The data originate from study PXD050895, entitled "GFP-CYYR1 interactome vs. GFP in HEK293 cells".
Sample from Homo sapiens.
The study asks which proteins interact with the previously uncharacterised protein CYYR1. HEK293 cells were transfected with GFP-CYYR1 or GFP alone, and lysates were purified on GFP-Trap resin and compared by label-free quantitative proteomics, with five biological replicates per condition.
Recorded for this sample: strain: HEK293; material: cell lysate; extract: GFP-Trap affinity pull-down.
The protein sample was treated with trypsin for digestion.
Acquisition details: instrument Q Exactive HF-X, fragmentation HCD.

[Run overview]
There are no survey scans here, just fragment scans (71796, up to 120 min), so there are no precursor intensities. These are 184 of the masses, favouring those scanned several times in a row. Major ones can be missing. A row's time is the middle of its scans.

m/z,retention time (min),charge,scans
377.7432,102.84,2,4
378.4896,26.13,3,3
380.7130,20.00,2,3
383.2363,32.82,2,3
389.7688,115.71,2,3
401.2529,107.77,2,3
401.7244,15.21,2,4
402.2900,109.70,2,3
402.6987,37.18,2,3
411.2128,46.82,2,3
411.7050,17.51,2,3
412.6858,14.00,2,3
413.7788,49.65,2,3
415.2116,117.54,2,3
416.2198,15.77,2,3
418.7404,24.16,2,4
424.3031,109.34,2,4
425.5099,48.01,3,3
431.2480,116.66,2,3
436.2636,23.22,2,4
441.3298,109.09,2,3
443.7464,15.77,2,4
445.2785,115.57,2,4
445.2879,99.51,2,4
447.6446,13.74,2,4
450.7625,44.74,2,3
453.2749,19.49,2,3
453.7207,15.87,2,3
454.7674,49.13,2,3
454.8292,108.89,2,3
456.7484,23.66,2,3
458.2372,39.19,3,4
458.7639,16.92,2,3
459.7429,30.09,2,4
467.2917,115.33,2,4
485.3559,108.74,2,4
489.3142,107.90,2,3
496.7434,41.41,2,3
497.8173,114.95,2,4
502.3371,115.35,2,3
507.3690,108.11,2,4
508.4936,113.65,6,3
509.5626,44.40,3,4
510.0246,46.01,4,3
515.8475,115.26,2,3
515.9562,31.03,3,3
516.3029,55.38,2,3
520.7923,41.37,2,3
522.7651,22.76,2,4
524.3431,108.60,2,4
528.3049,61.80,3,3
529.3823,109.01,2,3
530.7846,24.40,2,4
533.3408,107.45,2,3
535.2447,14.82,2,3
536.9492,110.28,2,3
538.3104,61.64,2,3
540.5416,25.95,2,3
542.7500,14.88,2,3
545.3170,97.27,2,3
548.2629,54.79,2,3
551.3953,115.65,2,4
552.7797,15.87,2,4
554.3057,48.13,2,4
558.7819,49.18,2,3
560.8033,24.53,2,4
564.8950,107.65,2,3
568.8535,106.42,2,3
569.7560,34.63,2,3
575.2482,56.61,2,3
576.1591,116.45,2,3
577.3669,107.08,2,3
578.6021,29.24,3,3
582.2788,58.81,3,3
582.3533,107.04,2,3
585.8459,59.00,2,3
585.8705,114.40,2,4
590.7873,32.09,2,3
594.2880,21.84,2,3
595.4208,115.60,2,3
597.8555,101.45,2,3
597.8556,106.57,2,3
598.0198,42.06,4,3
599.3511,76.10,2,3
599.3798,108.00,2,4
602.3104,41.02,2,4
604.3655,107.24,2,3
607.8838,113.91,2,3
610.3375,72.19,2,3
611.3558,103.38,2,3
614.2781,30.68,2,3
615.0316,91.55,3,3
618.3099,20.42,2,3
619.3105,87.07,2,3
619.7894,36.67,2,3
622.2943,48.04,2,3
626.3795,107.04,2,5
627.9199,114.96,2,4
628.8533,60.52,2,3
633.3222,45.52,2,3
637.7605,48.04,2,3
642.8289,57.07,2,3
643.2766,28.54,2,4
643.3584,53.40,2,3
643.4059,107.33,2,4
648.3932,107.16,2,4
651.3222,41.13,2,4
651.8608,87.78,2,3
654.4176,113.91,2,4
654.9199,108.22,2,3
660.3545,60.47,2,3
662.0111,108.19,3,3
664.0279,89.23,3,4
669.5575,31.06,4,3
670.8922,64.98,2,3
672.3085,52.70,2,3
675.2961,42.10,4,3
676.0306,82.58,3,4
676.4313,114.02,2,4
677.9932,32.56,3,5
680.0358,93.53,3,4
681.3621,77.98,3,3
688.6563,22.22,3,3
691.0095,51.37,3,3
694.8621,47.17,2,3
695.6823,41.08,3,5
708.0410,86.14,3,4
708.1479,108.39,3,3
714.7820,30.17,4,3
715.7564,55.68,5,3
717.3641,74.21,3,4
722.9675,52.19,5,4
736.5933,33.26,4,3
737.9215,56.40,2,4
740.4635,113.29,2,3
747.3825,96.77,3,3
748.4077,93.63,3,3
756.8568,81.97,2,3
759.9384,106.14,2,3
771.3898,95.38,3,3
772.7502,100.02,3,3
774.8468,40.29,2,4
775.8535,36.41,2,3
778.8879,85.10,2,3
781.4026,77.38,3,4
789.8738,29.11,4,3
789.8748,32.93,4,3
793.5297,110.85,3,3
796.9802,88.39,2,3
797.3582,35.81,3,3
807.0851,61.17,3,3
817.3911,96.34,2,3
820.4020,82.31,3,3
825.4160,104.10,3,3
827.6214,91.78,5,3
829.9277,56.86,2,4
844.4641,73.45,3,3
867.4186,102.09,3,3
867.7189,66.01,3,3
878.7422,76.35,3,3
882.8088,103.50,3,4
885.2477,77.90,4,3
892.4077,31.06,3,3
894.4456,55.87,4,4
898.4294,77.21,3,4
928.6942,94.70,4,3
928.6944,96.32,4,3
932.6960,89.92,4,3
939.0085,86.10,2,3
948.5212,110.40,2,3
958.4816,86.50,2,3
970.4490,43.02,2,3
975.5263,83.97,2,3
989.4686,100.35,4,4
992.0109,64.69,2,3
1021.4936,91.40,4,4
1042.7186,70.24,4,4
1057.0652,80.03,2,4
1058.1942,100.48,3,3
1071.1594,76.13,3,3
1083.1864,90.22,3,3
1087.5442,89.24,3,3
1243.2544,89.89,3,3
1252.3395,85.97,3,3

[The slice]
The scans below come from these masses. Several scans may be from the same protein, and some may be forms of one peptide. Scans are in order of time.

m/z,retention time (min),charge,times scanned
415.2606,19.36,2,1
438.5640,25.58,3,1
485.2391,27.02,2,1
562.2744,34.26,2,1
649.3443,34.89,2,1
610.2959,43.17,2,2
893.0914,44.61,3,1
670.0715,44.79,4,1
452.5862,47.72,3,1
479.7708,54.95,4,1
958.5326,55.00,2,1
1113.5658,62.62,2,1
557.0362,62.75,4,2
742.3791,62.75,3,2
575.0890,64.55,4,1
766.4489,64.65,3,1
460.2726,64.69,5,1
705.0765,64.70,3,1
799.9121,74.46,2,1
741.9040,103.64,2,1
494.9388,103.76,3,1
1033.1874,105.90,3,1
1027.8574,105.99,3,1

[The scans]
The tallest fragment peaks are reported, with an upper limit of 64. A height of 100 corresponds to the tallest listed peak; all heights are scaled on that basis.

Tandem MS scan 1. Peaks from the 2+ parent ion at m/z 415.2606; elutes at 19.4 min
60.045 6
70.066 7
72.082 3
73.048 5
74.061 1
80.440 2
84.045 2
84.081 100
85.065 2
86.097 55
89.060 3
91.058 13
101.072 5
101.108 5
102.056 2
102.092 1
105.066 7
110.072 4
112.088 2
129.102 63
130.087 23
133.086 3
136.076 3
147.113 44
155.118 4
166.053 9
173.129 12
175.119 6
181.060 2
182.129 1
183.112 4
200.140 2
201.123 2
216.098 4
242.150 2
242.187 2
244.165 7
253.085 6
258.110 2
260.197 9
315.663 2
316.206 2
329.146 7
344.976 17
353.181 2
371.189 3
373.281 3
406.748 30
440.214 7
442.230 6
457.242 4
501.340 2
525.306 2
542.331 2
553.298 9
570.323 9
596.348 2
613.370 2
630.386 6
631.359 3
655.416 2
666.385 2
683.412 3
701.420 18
Top candidate: KAEQLIK (prob. 99%)
Source protein: Amyloid protein-binding protein 2 (APPBP2, Q92624)
What each peak is: imm. K-NH3 at 84.081, y(1)-H2O at 129.102, imm. L/I at 86.097, y(1) at 147.113, precursor-NH3^2 at 406.748, y(1)-NH3 at 130.087, y(6) at 701.420, b(5)-NH3 at 553.298, y(2) at 260.197, b(5) at 570.323, internal AEQ at 329.146, b(4)-NH3 at 440.214, internal AEQL at 442.230, y(5) at 630.386, imm. Q at 101.072, a(1) at 101.108, b(4) at 457.242, b(2)-NH3 at 183.112, b(6) at 683.412, y(3) at 373.281, y(4) at 501.340, internal EQ at 258.110, b(2) at 200.140, internal QL at 242.150, a(5) at 542.331, a(6) at 655.416, b(6)-NH3 at 666.385, y(2)-H2O at 242.187, imm. E-H2O at 84.045, imm. E at 102.056, b(2)-H2O at 182.129

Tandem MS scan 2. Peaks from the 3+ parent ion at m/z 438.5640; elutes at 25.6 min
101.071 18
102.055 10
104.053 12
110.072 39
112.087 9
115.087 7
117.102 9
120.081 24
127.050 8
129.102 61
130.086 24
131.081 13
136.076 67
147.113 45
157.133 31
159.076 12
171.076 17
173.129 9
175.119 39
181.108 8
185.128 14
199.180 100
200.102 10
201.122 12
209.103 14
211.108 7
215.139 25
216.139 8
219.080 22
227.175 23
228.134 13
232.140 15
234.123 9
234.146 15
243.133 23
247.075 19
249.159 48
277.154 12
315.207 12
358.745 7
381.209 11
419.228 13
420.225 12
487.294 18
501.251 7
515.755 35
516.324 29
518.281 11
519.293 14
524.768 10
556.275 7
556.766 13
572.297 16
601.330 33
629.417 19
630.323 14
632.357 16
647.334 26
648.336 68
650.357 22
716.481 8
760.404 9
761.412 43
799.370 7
Top candidate: LAQTYM(ox)DKLSK (prob. 90%)
Source protein: Amyloid protein-binding protein 2 (APPBP2, Q92624)
What each peak is: imm. Y at 136.076, y(1)-H2O at 129.102, y(1) at 147.113, a(2) at 157.133, y(1)-NH3 at 130.086, imm. Q at 101.071, y(2) at 234.146, b(2) at 185.128, y(9)-NH3^2 at 556.766, imm. M at 104.053, y(9)-H2O^2 at 556.275, y(8)^2 at 501.251

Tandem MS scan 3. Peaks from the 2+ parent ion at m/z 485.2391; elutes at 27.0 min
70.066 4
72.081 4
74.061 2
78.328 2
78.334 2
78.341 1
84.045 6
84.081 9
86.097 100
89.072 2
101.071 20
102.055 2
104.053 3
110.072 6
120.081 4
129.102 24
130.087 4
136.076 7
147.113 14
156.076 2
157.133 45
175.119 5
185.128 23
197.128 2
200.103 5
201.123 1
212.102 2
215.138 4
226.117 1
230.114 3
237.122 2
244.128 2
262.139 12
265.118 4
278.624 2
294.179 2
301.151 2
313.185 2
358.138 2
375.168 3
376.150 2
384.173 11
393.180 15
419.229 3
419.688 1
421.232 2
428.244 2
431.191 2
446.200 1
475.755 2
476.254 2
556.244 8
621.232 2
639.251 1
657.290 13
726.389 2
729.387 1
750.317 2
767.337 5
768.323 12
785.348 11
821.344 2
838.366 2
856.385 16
Top candidate: LAQTYMDK (prob. 99%)
Source protein: Amyloid protein-binding protein 2 (APPBP2, Q92624)
What each peak is: imm. L/I at 86.097, a(2) at 157.133, y(1)-H2O at 129.102, b(2) at 185.128, imm. Q at 101.071, y(7) at 856.385, y(3) at 393.180, y(1) at 147.113, y(5) at 657.290, y(6)-NH3 at 768.323, y(2) at 262.139, y(6)-H2O^2 at 384.173, y(6) at 785.348, imm. K-NH3 at 84.081, y(4) at 556.244, imm. Y at 136.076, imm. Q-NH3 at 84.045, y(6)-H2O at 767.337, internal AQ at 200.103, y(1)-NH3 at 130.087, internal TY at 265.118, imm. M at 104.053, y(3)-H2O at 375.168, internal QT at 230.114, imm. T at 74.061, b(3) at 313.185, internal TY-CO at 237.122, y(2)-H2O at 244.128, y(3)-NH3 at 376.150, y(4)^2 at 278.624, internal QT-H2O at 212.102, internal AQT at 301.151, y(7)-H2O^2 at 419.688

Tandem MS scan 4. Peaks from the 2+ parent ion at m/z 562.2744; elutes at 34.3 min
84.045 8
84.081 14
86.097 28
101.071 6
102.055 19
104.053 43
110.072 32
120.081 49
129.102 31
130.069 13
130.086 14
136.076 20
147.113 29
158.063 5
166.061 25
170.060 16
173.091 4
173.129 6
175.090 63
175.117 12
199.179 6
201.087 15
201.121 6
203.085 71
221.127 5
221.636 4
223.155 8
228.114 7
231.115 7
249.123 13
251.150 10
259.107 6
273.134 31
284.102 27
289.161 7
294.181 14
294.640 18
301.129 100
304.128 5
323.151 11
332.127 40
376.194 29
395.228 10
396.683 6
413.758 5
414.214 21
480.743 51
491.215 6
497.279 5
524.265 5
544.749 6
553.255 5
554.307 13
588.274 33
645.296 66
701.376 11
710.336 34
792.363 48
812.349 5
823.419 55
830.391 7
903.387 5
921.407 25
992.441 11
Top candidate: YHLGEETFK (prob. 99%)
Source protein: Amyloid protein-binding protein 2 (APPBP2, Q92624)
What each peak is: b(2) at 301.129, y(7) at 823.419, y(8)^2 at 480.743, imm. F at 120.081, y(6) at 710.336, imm. H at 110.072, a(2) at 273.134, y(1)-H2O at 129.102, y(1) at 147.113, imm. L/I at 86.097, b(3) at 414.214, imm. Y at 136.076, imm. E at 102.055, imm. K-NH3 at 84.081, y(2) at 294.181, y(1)-NH3 at 130.086, y(3) at 395.228, imm. E-H2O at 84.045, b(7)-H2O at 812.349
Likely co-fragmented peptide: MAEFGPDSGGR/2 at m/z 562.25, with y(1) at 175.117, b(2) at 203.085, y(3) at 289.161, b(3) at 332.127, y(4) at 376.194, y(6) at 588.274, y(7) at 645.296, y(8) at 792.363, y(9) at 921.407, y(10) at 992.441

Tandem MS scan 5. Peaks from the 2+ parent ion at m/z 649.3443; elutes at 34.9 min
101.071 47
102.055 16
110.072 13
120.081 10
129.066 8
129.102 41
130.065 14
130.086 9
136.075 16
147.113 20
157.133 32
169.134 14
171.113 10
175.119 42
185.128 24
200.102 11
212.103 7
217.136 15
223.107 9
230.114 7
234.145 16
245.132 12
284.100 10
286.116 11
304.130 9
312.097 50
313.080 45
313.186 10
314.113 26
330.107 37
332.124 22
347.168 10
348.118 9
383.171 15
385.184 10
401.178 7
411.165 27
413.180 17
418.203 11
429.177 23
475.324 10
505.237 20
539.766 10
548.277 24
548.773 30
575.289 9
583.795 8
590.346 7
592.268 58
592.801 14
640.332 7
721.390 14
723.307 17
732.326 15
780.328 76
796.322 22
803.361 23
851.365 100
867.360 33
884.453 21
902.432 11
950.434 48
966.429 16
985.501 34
Compared with scan 2, this peptide measures about 16.00 Da lighter. Shared peaks include that scan's b(2), y(1) and y(2).
Top candidate: LAQTYMDKLSK (prob. 99%)
Source protein: Amyloid protein-binding protein 2 (APPBP2, Q92624)
What each peak is: imm. Q at 101.071, y(1)-H2O at 129.102, y(8) at 985.501, a(2) at 157.133, y(9)-NH3^2 at 548.773, b(2) at 185.128, y(9)-H2O^2 at 548.277, y(7) at 884.453, y(1) at 147.113, y(2) at 234.145, imm. Y at 136.075, y(10)^2 at 592.801, y(6) at 721.390, y(4) at 475.324, b(3) at 313.186, y(1)-NH3 at 130.086, y(10)-H2O^2 at 583.795, precursor-H2O^2 at 640.332, y(5) at 590.346

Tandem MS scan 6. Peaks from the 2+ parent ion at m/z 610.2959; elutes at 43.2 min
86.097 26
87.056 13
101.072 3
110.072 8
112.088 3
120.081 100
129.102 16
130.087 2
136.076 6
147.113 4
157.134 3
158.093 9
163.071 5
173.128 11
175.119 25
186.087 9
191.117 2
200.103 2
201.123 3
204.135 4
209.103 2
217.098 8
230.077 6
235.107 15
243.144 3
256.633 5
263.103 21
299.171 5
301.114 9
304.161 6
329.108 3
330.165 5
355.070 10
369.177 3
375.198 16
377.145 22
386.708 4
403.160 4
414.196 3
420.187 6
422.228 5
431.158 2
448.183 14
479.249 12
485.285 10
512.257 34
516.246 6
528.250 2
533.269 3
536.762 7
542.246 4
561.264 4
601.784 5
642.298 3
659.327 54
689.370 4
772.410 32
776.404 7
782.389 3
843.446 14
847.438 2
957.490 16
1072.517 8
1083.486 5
Top candidate: FDNALFHAER (prob. 99%)
Source protein: Amyloid protein-binding protein 2 (APPBP2, Q92624)
What each peak is: imm. F at 120.081, y(5) at 659.327, y(4) at 512.257, y(6) at 772.410, imm. L/I at 86.097, y(1) at 175.119, b(3) at 377.145, b(2) at 263.103, y(8) at 957.490, y(3) at 375.198, a(2) at 235.107, b(4) at 448.183, y(7) at 843.446, imm. N at 87.056, y(8)^2 at 479.249, internal NA at 186.087, internal DNA at 301.114, y(1)-NH3 at 158.093, imm. H at 110.072, y(9) at 1072.517, y(9)^2 at 536.762, y(2) at 304.161, a(4) at 420.187, internal DN at 230.077, internal NAL at 299.171, y(7)^2 at 422.228, y(5)^2 at 330.165, precursor-NH3^2 at 601.784, y(6)^2 at 386.708, b(5) at 561.264, imm. R-NH3 at 112.088, b(7)-H2O^2 at 414.196, y(5)-NH3 at 642.298, a(5) at 533.269, b(4)-NH3 at 431.158, y(9)-NH3^2 at 528.250, internal HA at 209.103

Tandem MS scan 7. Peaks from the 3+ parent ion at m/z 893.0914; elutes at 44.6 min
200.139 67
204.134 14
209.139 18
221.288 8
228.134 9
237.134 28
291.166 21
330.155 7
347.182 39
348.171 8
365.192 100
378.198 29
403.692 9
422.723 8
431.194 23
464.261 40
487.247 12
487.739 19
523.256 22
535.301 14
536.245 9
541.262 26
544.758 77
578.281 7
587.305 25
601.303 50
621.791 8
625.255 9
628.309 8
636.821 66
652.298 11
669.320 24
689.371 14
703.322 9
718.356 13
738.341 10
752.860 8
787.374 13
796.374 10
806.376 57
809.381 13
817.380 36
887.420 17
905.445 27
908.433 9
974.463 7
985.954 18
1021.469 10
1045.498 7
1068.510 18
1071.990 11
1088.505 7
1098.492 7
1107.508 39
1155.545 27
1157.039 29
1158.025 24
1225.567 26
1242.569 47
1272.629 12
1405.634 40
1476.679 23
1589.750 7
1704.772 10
Top candidate: NIHVATAHEDLAYSSYVHQYSSGK (prob. 99%)
Source protein: Amyloid protein-binding protein 2 (APPBP2, Q92624)
What each peak is: b(3) at 365.192, b(10)^2 at 544.758, a(2) at 200.139, b(12)^2 at 636.821, y(7) at 806.376, b(11)^2 at 601.303, y(11) at 1242.569, y(12) at 1405.634, b(4) at 464.261, y(20)^2 at 1107.508, b(3)-H2O at 347.182, y(22)^3 at 817.380, y(21)^2 at 1157.039, y(4) at 378.198, internal HV at 237.134, y(10) at 1155.545, y(8) at 905.445, y(5) at 541.262, y(22)^2 at 1225.567, y(6) at 669.320, y(13) at 1476.679, y(5)-H2O at 523.256, y(3) at 291.166, y(17)^2 at 985.954, y(9) at 1068.510, internal HV-CO at 209.139, precursor-NH3^3 at 887.420, y(2) at 204.134, b(5) at 535.301, b(7)-H2O at 689.371, b(13)^2 at 718.356, b(9)^2 at 487.247, b(12) at 1272.629, y(6)-NH3 at 652.298, y(19)^2 at 1071.990, b(15)-H2O^2 at 796.374, y(18)^2 at 1021.469, y(15) at 1704.772, y(12)^2 at 703.322, b(2) at 228.134, b(10)-NH3^2 at 536.245, y(7)^2 at 403.692, b(3)-NH3 at 348.171, b(14)-H2O^2 at 752.860, b(12)-NH3^2 at 628.309, y(11)^2 at 621.791, b(8)^2 at 422.723, y(14) at 1589.750, y(10)^2 at 578.281, y(20)-H2O^2 at 1098.492, b(10) at 1088.505

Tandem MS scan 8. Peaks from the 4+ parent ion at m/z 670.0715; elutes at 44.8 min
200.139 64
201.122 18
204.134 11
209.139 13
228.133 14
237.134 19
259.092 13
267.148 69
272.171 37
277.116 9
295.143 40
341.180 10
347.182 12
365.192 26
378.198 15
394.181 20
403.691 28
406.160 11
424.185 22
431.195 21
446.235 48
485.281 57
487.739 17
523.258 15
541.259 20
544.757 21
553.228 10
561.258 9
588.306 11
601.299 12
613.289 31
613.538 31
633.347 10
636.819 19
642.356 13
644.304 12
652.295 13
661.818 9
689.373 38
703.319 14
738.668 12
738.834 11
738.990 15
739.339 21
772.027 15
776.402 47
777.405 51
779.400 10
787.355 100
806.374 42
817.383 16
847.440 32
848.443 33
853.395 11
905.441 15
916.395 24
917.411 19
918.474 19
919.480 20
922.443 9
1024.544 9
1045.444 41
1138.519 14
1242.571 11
Same neutral mass as scan 7, at another charge and at about the same time. Shared peaks include that scan's y(4), y(5), y(7), y(7)^2, y(8), y(11), y(12)^2 and y(22)^3.
Top candidate: NIHVATAHEDLAYSSYVHQYSSGK (prob. 99%)
Source protein: Amyloid protein-binding protein 2 (APPBP2, Q92624)
What each peak is: a(2) at 200.139, y(7) at 806.374, b(7)-H2O at 689.373, y(22)^4 at 613.289, y(22)^4 isotope at 613.538, y(7)^2 at 403.691, b(3) at 365.192, b(10)^2 at 544.757, y(5) at 541.259, b(12)^2 at 636.819, y(16)^2 at 917.411, y(22)^3 at 817.383, y(4) at 378.198, y(8) at 905.441, b(2) at 228.133, y(10)-NH3 at 1138.519, y(12)^2 at 703.319, y(6)-NH3 at 652.295, y(20)^3 at 738.668, b(11)^2 at 601.299, b(3)-H2O at 347.182, y(11) at 1242.571, y(2) at 204.134, y(13)^2 at 738.834
Likely co-fragmented peptide: FFEEPEDPSSR/2 at m/z 670.29, with b(2) at 295.143, b(3) at 424.185, y(4) at 446.235, b(4) at 553.228, y(5) at 561.258, y(7) at 787.355, y(8) at 916.395, y(9) at 1045.444

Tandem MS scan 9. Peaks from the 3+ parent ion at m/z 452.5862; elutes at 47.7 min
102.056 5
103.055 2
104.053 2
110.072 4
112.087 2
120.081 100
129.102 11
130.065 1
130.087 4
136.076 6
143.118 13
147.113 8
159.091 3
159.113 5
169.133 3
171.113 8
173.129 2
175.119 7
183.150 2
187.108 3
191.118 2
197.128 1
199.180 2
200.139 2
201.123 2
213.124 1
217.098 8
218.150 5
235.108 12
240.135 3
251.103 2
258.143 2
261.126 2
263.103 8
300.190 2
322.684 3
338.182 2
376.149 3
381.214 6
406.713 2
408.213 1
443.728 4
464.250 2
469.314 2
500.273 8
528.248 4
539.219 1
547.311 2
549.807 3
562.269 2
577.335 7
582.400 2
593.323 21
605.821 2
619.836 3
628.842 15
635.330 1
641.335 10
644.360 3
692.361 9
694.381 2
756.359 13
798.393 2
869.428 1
Top candidate: VASVLAYSFSRR (prob. 99%)
Source protein: Amyloid protein-binding protein 2 (APPBP2, Q92624)
What each peak is: imm. F at 120.081, y(10)^2 at 593.323, y(11)^2 at 628.842, a(2) at 143.118, internal AY at 235.108, b(2) at 171.113, y(8)^2 at 500.273, y(1) at 175.119, imm. Y at 136.076, internal SV-CO at 159.113, y(7)^2 at 443.728, internal SV at 187.108, y(9)^2 at 549.807, y(11)-H2O^2 at 619.836, b(3)-H2O at 240.135, b(3) at 258.143, internal SVL at 300.190, y(4)-H2O at 547.311, internal YS at 251.103, y(6)-NH3 at 798.393, imm. R-NH3 at 112.087, y(7)-NH3 at 869.428, y(5)-NH3 at 635.330, y(6)^2 at 408.213

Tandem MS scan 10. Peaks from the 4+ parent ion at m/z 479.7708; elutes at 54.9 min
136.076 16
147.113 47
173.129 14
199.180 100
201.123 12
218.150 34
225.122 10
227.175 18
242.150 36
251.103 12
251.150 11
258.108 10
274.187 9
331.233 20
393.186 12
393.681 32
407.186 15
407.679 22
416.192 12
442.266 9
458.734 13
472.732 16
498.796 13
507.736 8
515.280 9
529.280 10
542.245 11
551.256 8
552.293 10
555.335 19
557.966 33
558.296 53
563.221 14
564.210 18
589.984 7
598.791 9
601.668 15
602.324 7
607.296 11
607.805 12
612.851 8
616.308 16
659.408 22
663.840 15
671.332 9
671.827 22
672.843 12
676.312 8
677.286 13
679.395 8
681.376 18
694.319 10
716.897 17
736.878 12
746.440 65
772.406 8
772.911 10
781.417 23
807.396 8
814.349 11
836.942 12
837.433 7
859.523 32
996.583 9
Top candidate: LLQEAHDLHLSSLQLAK (prob. 99%)
Source protein: Amyloid protein-binding protein 2 (APPBP2, Q92624)
What each peak is: a(2) at 199.180, y(7) at 746.440, y(1) at 147.113, internal LQ at 242.150, y(2) at 218.150, y(8) at 859.523, y(14)^2 at 781.417, y(6) at 659.408, y(3) at 331.233, y(10)^2 at 555.335, b(2) at 227.175, y(12)^2 at 681.376, y(13)^2 at 716.897, b(12)-H2O^2 at 663.840, y(16)^3 at 601.668, y(9)^2 at 498.796, y(15)-NH3^2 at 836.942, y(2)-NH3 at 201.123, b(12)^2 at 672.843, internal LH at 251.150, internal QE at 258.108, y(14)-NH3^2 at 772.911, b(9)^2 at 529.280, y(9) at 996.583, y(4)-NH3 at 442.266, y(11)^2 at 612.851, b(7) at 807.396

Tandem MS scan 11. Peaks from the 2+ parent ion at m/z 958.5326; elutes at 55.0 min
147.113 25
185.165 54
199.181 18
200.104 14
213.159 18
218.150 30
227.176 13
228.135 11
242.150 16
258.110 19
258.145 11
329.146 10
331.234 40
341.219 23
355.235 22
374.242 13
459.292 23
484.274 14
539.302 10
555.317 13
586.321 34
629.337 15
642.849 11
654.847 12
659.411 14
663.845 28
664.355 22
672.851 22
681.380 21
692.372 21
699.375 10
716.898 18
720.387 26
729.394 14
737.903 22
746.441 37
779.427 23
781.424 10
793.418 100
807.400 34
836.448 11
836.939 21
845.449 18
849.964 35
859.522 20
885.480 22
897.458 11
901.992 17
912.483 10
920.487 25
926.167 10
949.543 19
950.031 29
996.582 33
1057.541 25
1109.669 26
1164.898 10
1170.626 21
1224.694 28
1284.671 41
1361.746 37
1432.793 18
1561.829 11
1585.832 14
The same neutral mass as scan 10, at another charge and at about the same time. Recurring here: that scan's y(3), y(6), y(7), y(8), y(9), y(12)^2, y(13)^2 and y(14)^2.
Top candidate: LLQEAHDLHLSSLQLAK (prob. 99%)
Source protein: Amyloid protein-binding protein 2 (APPBP2, Q92624)
What each peak is: b(14)^2 at 793.418, y(3) at 331.234, y(12) at 1361.746, y(7) at 746.441, b(15)^2 at 849.964, b(7) at 807.400, y(9) at 996.582, y(2) at 218.150, b(12)-H2O^2 at 663.845, y(11) at 1224.694, b(13)-H2O^2 at 720.387, y(10) at 1109.669, b(9) at 1057.541, y(1) at 147.113, b(8) at 920.487, y(4) at 459.292, b(3) at 355.235, b(12)^2 at 672.851, b(16)^2 at 885.480, y(15)-NH3^2 at 836.939, y(12)^2 at 681.380, b(10) at 1170.626, b(6) at 692.372, y(8) at 859.522, internal QE at 258.110, y(15)^2 at 845.449, a(2) at 199.181, y(13)^2 at 716.898, y(13) at 1432.793, y(16)^2 at 901.992, internal LQ at 242.150, b(11)^2 at 629.337, b(4) at 484.274, b(14) at 1585.832, b(13)^2 at 729.394, y(6) at 659.411, b(5) at 555.317, b(2) at 227.176, y(15)-H2O^2 at 836.448, y(14) at 1561.829, y(14)^2 at 781.424, internal QEA at 329.146

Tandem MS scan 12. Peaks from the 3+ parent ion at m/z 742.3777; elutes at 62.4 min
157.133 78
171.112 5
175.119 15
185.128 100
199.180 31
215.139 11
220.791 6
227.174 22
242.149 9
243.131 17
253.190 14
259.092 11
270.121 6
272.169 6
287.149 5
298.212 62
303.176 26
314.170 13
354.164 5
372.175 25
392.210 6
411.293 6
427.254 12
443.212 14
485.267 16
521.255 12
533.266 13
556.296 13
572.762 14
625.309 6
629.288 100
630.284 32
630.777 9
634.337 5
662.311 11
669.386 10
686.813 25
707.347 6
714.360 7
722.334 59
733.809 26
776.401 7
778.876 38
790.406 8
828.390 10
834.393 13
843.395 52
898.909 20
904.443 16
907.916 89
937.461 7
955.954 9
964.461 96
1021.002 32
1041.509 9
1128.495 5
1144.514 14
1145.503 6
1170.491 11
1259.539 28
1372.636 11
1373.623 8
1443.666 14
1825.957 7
Top candidate: ALILEEIAIDCHNKETEQR (prob. 99%)
Source protein: Amyloid protein-binding protein 2 (APPBP2, Q92624)
What each peak is: b(2) at 185.128, y(16)^2 at 964.461, y(15)^2 at 907.916, a(2) at 157.133, b(3) at 298.212, y(12)^2 at 722.334, y(14)^2 at 843.395, y(13)^2 at 778.876, y(17)^2 at 1021.002, y(10)^2 at 630.284, internal LI-CO at 199.180, y(10) at 1259.539, y(2) at 303.176, internal LEE at 372.175, y(11)^2 at 686.813, internal LI at 227.174, y(15)-H2O^2 at 898.909, internal LE at 243.131, y(7) at 904.443, y(1) at 175.119, y(9) at 1144.514, y(12) at 1443.666, y(9)^2 at 572.762, internal EEIA at 443.212, y(14)-H2O^2 at 834.393, internal EIA at 314.170, y(4) at 533.266, internal EIAI at 427.254, y(8)^2 at 521.255, internal LE-CO at 215.139, y(11) at 1372.636, internal EE at 259.092, y(5) at 662.311, b(6) at 669.386, y(8) at 1041.509, y(16)-NH3^2 at 955.954, y(6) at 790.406, b(4) at 411.293, internal LEE-H2O at 354.164

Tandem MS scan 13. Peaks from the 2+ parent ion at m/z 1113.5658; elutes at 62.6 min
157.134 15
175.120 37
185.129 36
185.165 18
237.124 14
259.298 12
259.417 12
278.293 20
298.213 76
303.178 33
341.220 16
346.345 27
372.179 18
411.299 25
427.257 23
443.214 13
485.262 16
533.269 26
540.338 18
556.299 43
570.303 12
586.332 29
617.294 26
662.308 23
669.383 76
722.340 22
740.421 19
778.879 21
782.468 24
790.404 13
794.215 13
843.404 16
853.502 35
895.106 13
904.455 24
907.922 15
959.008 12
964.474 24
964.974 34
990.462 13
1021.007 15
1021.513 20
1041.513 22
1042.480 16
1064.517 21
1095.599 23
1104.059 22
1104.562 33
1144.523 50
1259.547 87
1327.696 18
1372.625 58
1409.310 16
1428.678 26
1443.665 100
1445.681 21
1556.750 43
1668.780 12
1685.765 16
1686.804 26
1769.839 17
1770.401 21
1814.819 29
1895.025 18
Top candidate: ALILEEIAIDCHNKETEQR as its M+1 isotope (prob. 99%)
Source protein: Amyloid protein-binding protein 2 (APPBP2, Q92624)
What each peak is: y(12) at 1443.665, y(10) at 1259.547, b(6) at 669.383, b(3) at 298.213, y(11) at 1372.625, y(9) at 1144.523, y(13) at 1556.750, y(1) at 175.120, b(2) at 185.129, b(8) at 853.502, y(16)^2 isotope at 964.974, precursor-NH3^2 at 1104.562, y(2) at 303.178, y(15) at 1814.819, y(4) at 533.269, b(4) at 411.299, b(7) at 782.468, y(7) at 904.455, y(16)^2 at 964.474, internal EIAI at 427.257, y(5) at 662.308, y(8) at 1041.513, y(12)^2 at 722.340, precursor-H2O^2 at 1104.059, y(13)^2 at 778.879, y(17)^2 isotope at 1021.513, internal LEE at 372.179, b(5) at 540.338, internal ILEE at 485.262, y(14)^2 at 843.404, y(14) at 1685.765, a(2) at 157.134, y(15)^2 at 907.922, y(17)^2 at 1021.007, internal EEIA at 443.214, y(6) at 790.404, y(14)-NH3 at 1668.780

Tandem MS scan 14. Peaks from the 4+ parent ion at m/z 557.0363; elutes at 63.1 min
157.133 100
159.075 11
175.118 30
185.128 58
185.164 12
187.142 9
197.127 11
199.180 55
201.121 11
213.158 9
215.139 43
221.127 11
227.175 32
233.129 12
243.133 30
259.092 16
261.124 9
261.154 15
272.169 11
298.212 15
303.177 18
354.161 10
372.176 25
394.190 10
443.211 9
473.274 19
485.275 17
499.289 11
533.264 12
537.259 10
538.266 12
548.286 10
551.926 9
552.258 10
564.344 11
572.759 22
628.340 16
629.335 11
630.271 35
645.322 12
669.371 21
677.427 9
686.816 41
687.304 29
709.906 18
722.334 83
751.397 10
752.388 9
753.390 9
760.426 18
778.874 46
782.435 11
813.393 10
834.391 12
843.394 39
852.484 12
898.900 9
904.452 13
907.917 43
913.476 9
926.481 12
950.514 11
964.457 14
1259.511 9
Same neutral mass as scan 12, in a different charge state. The peaks in common include scan 12's y(9)^2, y(10)^2, y(11)^2, y(12)^2, y(13)^2, y(14)^2, y(15)^2 and y(16)^2.
Top candidate: ALILEEIAIDCHNKETEQR (prob. 99%)
Source protein: Amyloid protein-binding protein 2 (APPBP2, Q92624)
What each peak is: a(2) at 157.133, y(12)^2 at 722.334, b(2) at 185.128, internal LI-CO at 199.180, y(13)^2 at 778.874, y(15)^2 at 907.917, internal LE-CO at 215.139, y(11)^2 at 686.816, y(14)^2 at 843.394, y(10)^2 at 630.271, internal LI at 227.175, internal LE at 243.133, y(1) at 175.118, internal LEE at 372.176, y(9)^2 at 572.759, b(6) at 669.371, y(2) at 303.177, internal EE at 259.092, b(3) at 298.212, y(16)^2 at 964.457, y(7) at 904.452, y(4) at 533.264, y(14)-H2O^2 at 834.391, internal LEE-H2O at 354.161, internal EEIA at 443.211, y(15)-H2O^2 at 898.900

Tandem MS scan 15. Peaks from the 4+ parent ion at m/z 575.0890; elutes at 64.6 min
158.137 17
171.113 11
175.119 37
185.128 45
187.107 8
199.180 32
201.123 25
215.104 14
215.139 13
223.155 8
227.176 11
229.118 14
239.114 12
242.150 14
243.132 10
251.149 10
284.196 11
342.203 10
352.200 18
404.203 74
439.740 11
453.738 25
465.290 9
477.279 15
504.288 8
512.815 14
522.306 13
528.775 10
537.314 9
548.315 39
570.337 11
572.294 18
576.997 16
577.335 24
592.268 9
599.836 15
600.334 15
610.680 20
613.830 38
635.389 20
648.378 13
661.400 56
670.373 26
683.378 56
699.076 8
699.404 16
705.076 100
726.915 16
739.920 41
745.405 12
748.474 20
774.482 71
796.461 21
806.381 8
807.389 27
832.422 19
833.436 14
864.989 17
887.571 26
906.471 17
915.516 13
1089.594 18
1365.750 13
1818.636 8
Top candidate: AIGIITHILPEDHLLLASSKR (prob. 99%)
Source protein: Amyloid protein-binding protein 2 (APPBP2, Q92624)
What each peak is: y(19)^3 at 705.076, y(7) at 774.482, y(12)^2 at 683.378, y(6) at 661.400, b(2) at 185.128, y(13)^2 at 739.920, y(5) at 548.315, y(1) at 175.119, internal II-CO at 199.180, y(8) at 887.571, y(15)^3 isotope at 577.335, y(14)^2 at 796.461, y(16)^3 at 610.680, internal ITH at 352.200, y(15)^2 at 864.989, y(15)^3 at 576.997, y(4) at 477.279, y(9)^2 at 512.815, b(3) at 242.150, y(12) at 1365.750, y(17)^3 at 648.378, internal IT at 215.139, y(16)^2 at 915.516, internal TH at 239.114, internal II at 227.176, internal IG at 171.113, internal IGI at 284.196, internal HI at 251.149, internal PEDHL at 592.268, internal HI-CO at 223.155

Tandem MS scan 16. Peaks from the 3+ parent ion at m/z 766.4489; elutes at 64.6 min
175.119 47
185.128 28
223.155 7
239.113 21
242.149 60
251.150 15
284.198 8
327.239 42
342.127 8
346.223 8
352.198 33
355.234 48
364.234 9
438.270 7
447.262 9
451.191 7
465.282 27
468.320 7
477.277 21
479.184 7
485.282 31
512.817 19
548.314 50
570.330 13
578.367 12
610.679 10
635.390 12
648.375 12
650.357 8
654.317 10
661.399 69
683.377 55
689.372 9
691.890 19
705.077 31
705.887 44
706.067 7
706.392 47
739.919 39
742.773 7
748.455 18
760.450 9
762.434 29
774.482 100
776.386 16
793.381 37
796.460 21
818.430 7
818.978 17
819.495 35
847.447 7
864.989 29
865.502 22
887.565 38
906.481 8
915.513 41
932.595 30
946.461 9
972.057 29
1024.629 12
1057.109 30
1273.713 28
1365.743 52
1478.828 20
Same neutral mass as scan 15, in a different charge state and at about the same time. Recurring here: that scan's y(9)^2, y(12), y(12)^2, y(13)^2, y(14)^2, y(15)^2, y(16)^2 and y(19)^3.
Top candidate: AIGIITHILPEDHLLLASSKR (prob. 99%)
Source protein: Amyloid protein-binding protein 2 (APPBP2, Q92624)
What each peak is: y(7) at 774.482, y(6) at 661.399, b(3) at 242.149, y(12)^2 at 683.377, y(12) at 1365.743, y(5) at 548.314, b(4) at 355.234, b(13)^2 isotope at 706.392, y(1) at 175.119, b(13)^2 at 705.887, a(4) at 327.239, y(16)^2 at 915.513, y(13)^2 at 739.919, y(8) at 887.565, internal ITH at 352.198, y(19)^3 at 705.077, b(9) at 932.595, y(19)^2 at 1057.109, y(17)^2 at 972.057, b(14)^2 at 762.434, y(15)^2 at 864.989, b(2) at 185.128, b(12) at 1273.713, internal IITH at 465.282, y(14)^2 at 796.460, internal TH at 239.113, y(4) at 477.277, y(13) at 1478.828, y(9)^2 at 512.817, b(15)^2 at 818.978, internal HI at 251.150, y(10)^2 at 570.330, y(9) at 1024.629, internal HIL at 364.234, precursor-H2O^3 at 760.450, internal PED at 342.127, internal IGI at 284.198, internal HI-CO at 223.155, y(20)^3 at 742.773, b(5) at 468.320, internal PEDH at 479.184

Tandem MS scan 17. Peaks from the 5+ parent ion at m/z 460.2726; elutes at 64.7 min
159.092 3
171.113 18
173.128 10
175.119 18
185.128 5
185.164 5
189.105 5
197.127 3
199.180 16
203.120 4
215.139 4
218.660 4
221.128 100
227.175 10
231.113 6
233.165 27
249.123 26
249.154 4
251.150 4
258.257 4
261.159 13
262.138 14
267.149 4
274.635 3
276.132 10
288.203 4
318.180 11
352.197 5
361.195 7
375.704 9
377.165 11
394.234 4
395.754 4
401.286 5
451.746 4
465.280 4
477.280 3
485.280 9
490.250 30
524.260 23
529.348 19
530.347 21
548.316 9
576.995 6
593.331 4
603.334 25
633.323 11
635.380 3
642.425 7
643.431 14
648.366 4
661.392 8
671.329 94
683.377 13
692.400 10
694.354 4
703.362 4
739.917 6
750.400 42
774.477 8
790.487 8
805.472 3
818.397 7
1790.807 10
Same neutral mass as scan 15, in a different charge state and at about the same time. Shared peaks include that scan's y(4), y(5), y(6), y(7), y(12)^2, y(13)^2, y(15)^3 and y(17)^3.
Top candidate: AIGIITHILPEDHLLLASSKR (prob. 90%)
Source protein: Amyloid protein-binding protein 2 (APPBP2, Q92624)
What each peak is: y(1) at 175.119, y(12)^2 at 683.377, y(5) at 548.316, y(6) at 661.392, y(7) at 774.477, y(13)^2 at 739.917, y(15)^3 at 576.995, b(2) at 185.128, y(17)^3 at 648.366, y(4) at 477.280
Likely co-fragmented peptide: GLFIIDDK/2 at m/z 460.76, with b(2) at 171.113, y(2) at 262.138, b(3) at 318.180, y(3) at 377.165, y(4) at 490.250, y(5) at 603.334, y(6) at 750.400

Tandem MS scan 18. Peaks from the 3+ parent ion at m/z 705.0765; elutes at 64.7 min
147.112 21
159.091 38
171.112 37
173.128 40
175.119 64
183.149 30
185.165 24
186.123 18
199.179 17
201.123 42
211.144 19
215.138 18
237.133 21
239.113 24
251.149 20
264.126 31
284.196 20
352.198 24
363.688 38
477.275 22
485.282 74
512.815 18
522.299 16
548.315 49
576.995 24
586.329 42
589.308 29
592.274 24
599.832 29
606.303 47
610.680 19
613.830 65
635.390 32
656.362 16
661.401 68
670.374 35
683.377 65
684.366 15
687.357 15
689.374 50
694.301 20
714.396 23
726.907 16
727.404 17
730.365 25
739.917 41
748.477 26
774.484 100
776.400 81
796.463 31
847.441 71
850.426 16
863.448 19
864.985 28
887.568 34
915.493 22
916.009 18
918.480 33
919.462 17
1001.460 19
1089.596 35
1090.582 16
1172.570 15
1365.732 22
Relative to scan 16, the neutral mass is about 184.12 Da lighter. The peaks in common include scan 16's y(7), y(8), y(9)^2, y(12), y(12)^2, y(13)^2, y(14)^2 and y(15)^2. Shifted by that mass, divided by the ion's charge: scan 16's b(4) to 171.112 (b(2) here), b(5) to 284.196 (b(3) here), b(9) to 748.477 (b(7) here), b(12) to 1089.596 (b(10) here), b(13)^2 to 613.830 (b(11)^2 here).
Top candidate: GIITHILPEDHLLLASSKR (prob. 99%)
Source protein: Amyloid protein-binding protein 2 (APPBP2, Q92624)
What each peak is: y(7) at 774.484, y(6) at 661.401, y(12)^2 at 683.377, b(11)^2 at 613.830, y(1) at 175.119, y(5) at 548.315, y(13)^2 at 739.917, b(2) at 171.112, b(10) at 1089.596, b(12)^2 at 670.374, y(8) at 887.568, b(6) at 635.390, y(14)^2 at 796.463, internal LP-CO at 183.149, y(15)^2 at 864.985, b(7) at 748.477, internal PEDHL at 592.274, internal ITH at 352.198, internal TH at 239.113, y(4) at 477.275, y(12) at 1365.732, internal HI at 251.149, b(3) at 284.196, internal LP at 211.144, y(16)^3 at 610.680, y(9)^2 at 512.815, internal IT at 215.138, b(13)^2 isotope at 727.404, b(5) at 522.299, b(13)^2 at 726.907

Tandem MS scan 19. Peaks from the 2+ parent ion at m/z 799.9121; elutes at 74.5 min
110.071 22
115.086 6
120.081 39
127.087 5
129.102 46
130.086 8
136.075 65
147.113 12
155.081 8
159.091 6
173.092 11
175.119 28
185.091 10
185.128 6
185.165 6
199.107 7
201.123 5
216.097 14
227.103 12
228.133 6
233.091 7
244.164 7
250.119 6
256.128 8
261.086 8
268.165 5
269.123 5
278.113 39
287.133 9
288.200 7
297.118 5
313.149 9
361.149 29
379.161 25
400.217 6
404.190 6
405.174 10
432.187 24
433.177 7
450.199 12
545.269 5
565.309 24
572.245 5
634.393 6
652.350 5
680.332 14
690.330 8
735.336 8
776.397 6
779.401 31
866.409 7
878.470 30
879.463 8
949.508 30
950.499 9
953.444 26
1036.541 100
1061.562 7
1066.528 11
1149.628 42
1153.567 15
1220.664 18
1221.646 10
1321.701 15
Top candidate: YNTAISAVVDNYIR (prob. 99%)
Source protein: Amyloid protein-binding protein 2 (APPBP2, Q92624)
What each peak is: y(9) at 1036.541, imm. Y at 136.075, y(10) at 1149.628, b(2) at 278.113, y(6) at 779.401, y(7) at 878.470, y(8) at 949.508, b(3)-H2O at 361.149, y(1) at 175.119, b(3) at 379.161, y(4) at 565.309, b(4)-H2O at 432.187, y(11) at 1220.664, y(12) at 1321.701, y(5) at 680.332, internal NT at 216.097, b(4) at 450.199, internal TA at 173.092, internal NTA at 287.133, internal TA-H2O at 155.081, b(2)-NH3 at 261.086, b(4)-NH3 at 433.177, y(2) at 288.200, internal AI at 185.128, a(2) at 250.119, internal NTAI at 400.217, internal NTA-H2O at 269.123, internal IS at 201.123, y(12)-H2O^2 at 652.350, b(5)-H2O at 545.269

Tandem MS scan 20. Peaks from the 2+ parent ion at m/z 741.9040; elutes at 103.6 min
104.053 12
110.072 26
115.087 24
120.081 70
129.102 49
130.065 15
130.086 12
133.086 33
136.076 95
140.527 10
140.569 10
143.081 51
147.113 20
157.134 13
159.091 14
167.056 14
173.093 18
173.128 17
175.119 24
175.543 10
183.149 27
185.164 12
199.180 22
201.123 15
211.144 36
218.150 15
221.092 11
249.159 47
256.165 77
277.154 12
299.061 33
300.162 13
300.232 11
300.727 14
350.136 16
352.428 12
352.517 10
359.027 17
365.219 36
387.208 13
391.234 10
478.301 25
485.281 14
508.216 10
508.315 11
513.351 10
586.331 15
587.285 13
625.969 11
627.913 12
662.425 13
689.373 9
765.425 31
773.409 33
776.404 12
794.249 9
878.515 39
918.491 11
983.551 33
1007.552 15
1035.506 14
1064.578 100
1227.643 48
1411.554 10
Top candidate: AALYGELCALLFAK (prob. 99%)
Source protein: Amyloid protein-binding protein 2 (APPBP2, Q92624)
What each peak is: y(10) at 1064.578, imm. Y at 136.076, b(3) at 256.165, imm. F at 120.081, b(2) at 143.081, y(1)-H2O at 129.102, y(11) at 1227.643, internal LY-CO at 249.159, y(8) at 878.515, y(3) at 365.219, y(7) at 765.425, y(4) at 478.301, a(2) at 115.087, y(1) at 147.113, internal YGE at 350.136, y(2)-NH3 at 201.123, y(9) at 1007.552, y(2) at 218.150, b(6)-H2O at 587.285, y(6) at 662.425, internal LY at 277.154, y(1)-NH3 at 130.086, internal YG at 221.092

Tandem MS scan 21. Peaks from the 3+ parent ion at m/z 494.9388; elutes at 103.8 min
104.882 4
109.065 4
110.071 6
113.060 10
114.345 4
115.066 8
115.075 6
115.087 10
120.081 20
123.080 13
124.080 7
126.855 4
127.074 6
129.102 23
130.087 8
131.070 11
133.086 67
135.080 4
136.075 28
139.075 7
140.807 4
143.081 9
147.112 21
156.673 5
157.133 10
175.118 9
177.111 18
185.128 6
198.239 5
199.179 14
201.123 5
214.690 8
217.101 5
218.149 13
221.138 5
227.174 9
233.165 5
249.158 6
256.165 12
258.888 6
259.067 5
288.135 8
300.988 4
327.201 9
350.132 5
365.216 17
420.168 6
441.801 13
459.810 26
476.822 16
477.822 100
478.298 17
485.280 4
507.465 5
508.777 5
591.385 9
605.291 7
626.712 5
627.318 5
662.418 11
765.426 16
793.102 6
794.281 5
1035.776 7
Same neutral mass as scan 20, at another charge and at about the same time. The peaks in common include scan 20's b(2), b(3), y(1), y(2), y(3), y(4), y(6) and y(7).
Top candidate: AALYGELCALLFAK (prob. 99%)
Source protein: Amyloid protein-binding protein 2 (APPBP2, Q92624)
What each peak is: imm. Y at 136.075, y(1)-H2O at 129.102, y(1) at 147.112, imm. F at 120.081, y(3) at 365.216, y(4) at 478.298, y(7) at 765.426, y(2) at 218.149, b(3) at 256.165, y(6) at 662.418, a(2) at 115.087, y(5) at 591.385, b(2) at 143.081, y(1)-NH3 at 130.087, internal LCA at 288.135, b(6) at 605.291, y(2)-NH3 at 201.123, internal YGE at 350.132

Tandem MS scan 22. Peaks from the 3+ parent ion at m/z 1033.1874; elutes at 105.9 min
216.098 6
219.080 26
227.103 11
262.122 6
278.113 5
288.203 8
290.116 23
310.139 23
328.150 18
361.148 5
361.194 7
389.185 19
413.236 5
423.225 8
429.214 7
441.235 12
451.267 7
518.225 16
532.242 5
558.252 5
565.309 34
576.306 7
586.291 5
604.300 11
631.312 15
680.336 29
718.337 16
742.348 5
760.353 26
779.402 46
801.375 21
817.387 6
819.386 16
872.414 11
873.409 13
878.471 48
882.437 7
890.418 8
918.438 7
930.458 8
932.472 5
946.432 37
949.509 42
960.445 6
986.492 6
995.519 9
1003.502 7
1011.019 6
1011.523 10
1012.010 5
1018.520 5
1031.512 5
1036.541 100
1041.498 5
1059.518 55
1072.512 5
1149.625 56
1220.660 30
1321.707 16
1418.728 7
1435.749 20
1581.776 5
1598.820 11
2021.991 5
Against scan 19, this peptide measures about 1498.73 Da heavier. Recurring here: that scan's y(5), y(6), y(7), y(8), y(9), y(10), y(11) and y(12).
Top candidate: M(ox)AAVELEWIPETLYNTAISAVVDNYIR (prob. 99%)
Source protein: Amyloid protein-binding protein 2 (APPBP2, Q92624)
What each peak is: y(9) at 1036.541, y(10) at 1149.625, b(9) at 1059.518, y(7) at 878.471, y(6) at 779.402, y(8) at 949.509, b(8) at 946.432, y(4) at 565.309, y(11) at 1220.660, y(5) at 680.336, b(7) at 760.353, b(2) at 219.080, internal PET-H2O at 310.139, b(3) at 290.116, y(13) at 1435.749, b(4) at 389.185, internal PET at 328.150, internal PETLYN at 718.337, b(5) at 518.225, y(12) at 1321.707, b(6) at 631.312, internal IPET at 441.235, internal PE at 227.103, y(14) at 1598.820, internal PETLY at 604.300, y(18)-H2O^2 isotope at 1011.523, b(9)-CH4SO at 995.519, y(2) at 288.203, y(13)-NH3 at 1418.728, y(3) at 451.267, internal LEW at 429.214, a(8) at 918.438, b(8)-CH4SO at 882.437, a(3) at 262.122, internal NT at 216.098, y(18)-H2O^2 at 1011.019, y(14)-NH3 at 1581.776, b(9)-H2O at 1041.498, internal ELEW at 558.252, b(7)-H2O at 742.348, internal YN at 278.113, internal AVEL at 413.236

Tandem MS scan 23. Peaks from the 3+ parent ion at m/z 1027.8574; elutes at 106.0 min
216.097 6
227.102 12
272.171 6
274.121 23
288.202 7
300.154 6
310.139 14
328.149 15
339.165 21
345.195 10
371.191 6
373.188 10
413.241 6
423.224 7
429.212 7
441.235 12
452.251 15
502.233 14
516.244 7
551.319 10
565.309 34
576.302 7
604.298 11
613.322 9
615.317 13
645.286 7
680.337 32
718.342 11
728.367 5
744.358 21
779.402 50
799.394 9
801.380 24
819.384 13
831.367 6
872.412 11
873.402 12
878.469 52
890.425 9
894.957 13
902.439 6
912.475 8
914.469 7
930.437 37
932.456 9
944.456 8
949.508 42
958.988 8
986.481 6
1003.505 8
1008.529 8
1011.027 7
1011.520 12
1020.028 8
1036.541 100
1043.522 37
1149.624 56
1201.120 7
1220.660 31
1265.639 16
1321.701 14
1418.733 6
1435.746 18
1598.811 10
Relative to scan 22, this peptide measures about 15.99 Da lighter. The peaks in common include scan 22's y(7), y(8), y(9), y(10), y(11), y(12), y(13) and y(14). Shifted by that mass: scan 22's b(3) to 274.121, b(4) to 373.188, b(5) to 502.233, b(6) to 615.317, b(7) to 744.358.
Top candidate: MAAVELEWIPETLYNTAISAVVDNYIR (prob. 99%)
Source protein: Amyloid protein-binding protein 2 (APPBP2, Q92624)
What each peak is: y(9) at 1036.541, y(10) at 1149.624, y(7) at 878.469, y(6) at 779.402, y(8) at 949.508, b(9) at 1043.522, b(8) at 930.437, y(4) at 565.309, y(5) at 680.337, y(11) at 1220.660, b(3) at 274.121, b(7) at 744.358, y(13) at 1435.746, internal PET at 328.149, y(12) at 1321.701, b(5) at 502.233, internal PET-H2O at 310.139, b(6) at 615.317, internal IPET at 441.235, y(18)-NH3^2 at 1011.520, internal PE at 227.102, internal PETLY at 604.298, internal PETLYN at 718.342, b(4) at 373.188, y(14) at 1598.811, a(4) at 345.195, y(18)^2 at 1020.028, y(18)-H2O^2 at 1011.027, internal LEW at 429.212, y(2) at 288.202, internal AAVE at 371.191, internal NT at 216.097, a(8) at 902.439, y(13)-NH3 at 1418.733, internal AVE at 300.154, internal AVEL at 413.241

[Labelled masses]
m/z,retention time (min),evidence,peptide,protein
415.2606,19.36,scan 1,KAEQLIK,APPBP2
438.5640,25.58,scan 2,LAQTYM(ox)DKLSK,APPBP2
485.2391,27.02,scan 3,LAQTYMDK,APPBP2
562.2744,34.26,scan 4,YHLGEETFK,APPBP2
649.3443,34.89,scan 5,LAQTYMDKLSK,APPBP2
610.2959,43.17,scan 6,FDNALFHAER,APPBP2
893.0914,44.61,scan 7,NIHVATAHEDLAYSSYVHQYSSGK,APPBP2
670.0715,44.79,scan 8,NIHVATAHEDLAYSSYVHQYSSGK,APPBP2
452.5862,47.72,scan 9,VASVLAYSFSRR,APPBP2
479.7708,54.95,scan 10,LLQEAHDLHLSSLQLAK,APPBP2
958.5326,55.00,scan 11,LLQEAHDLHLSSLQLAK,APPBP2
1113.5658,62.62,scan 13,ALILEEIAIDCHNKETEQR as its M+1 isotope,APPBP2
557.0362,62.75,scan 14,ALILEEIAIDCHNKETEQR,APPBP2
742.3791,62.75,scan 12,ALILEEIAIDCHNKETEQR,APPBP2
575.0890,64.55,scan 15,AIGIITHILPEDHLLLASSKR,APPBP2
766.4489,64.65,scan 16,AIGIITHILPEDHLLLASSKR,APPBP2
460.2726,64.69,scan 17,AIGIITHILPEDHLLLASSKR,APPBP2
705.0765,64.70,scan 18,GIITHILPEDHLLLASSKR,APPBP2
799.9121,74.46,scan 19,YNTAISAVVDNYIR,APPBP2
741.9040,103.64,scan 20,AALYGELCALLFAK,APPBP2
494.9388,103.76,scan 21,AALYGELCALLFAK,APPBP2
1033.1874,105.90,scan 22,M(ox)AAVELEWIPETLYNTAISAVVDNYIR,APPBP2
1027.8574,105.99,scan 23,MAAVELEWIPETLYNTAISAVVDNYIR,APPBP2

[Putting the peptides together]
- Scans 1, 2, 3, 4, 5, 6, 7, 8, 9, 10, 11, 12, 13, 14, 15, 16, 17, 18, 19, 20, 21, 22 and 23: 14 peptides of Amyloid protein-binding protein 2 (APPBP2, Q92624). These scans cover residues 1-27, 93-104, 179-198, 206-219, 264-270, 326-380 and 383-418 of its 585 residues.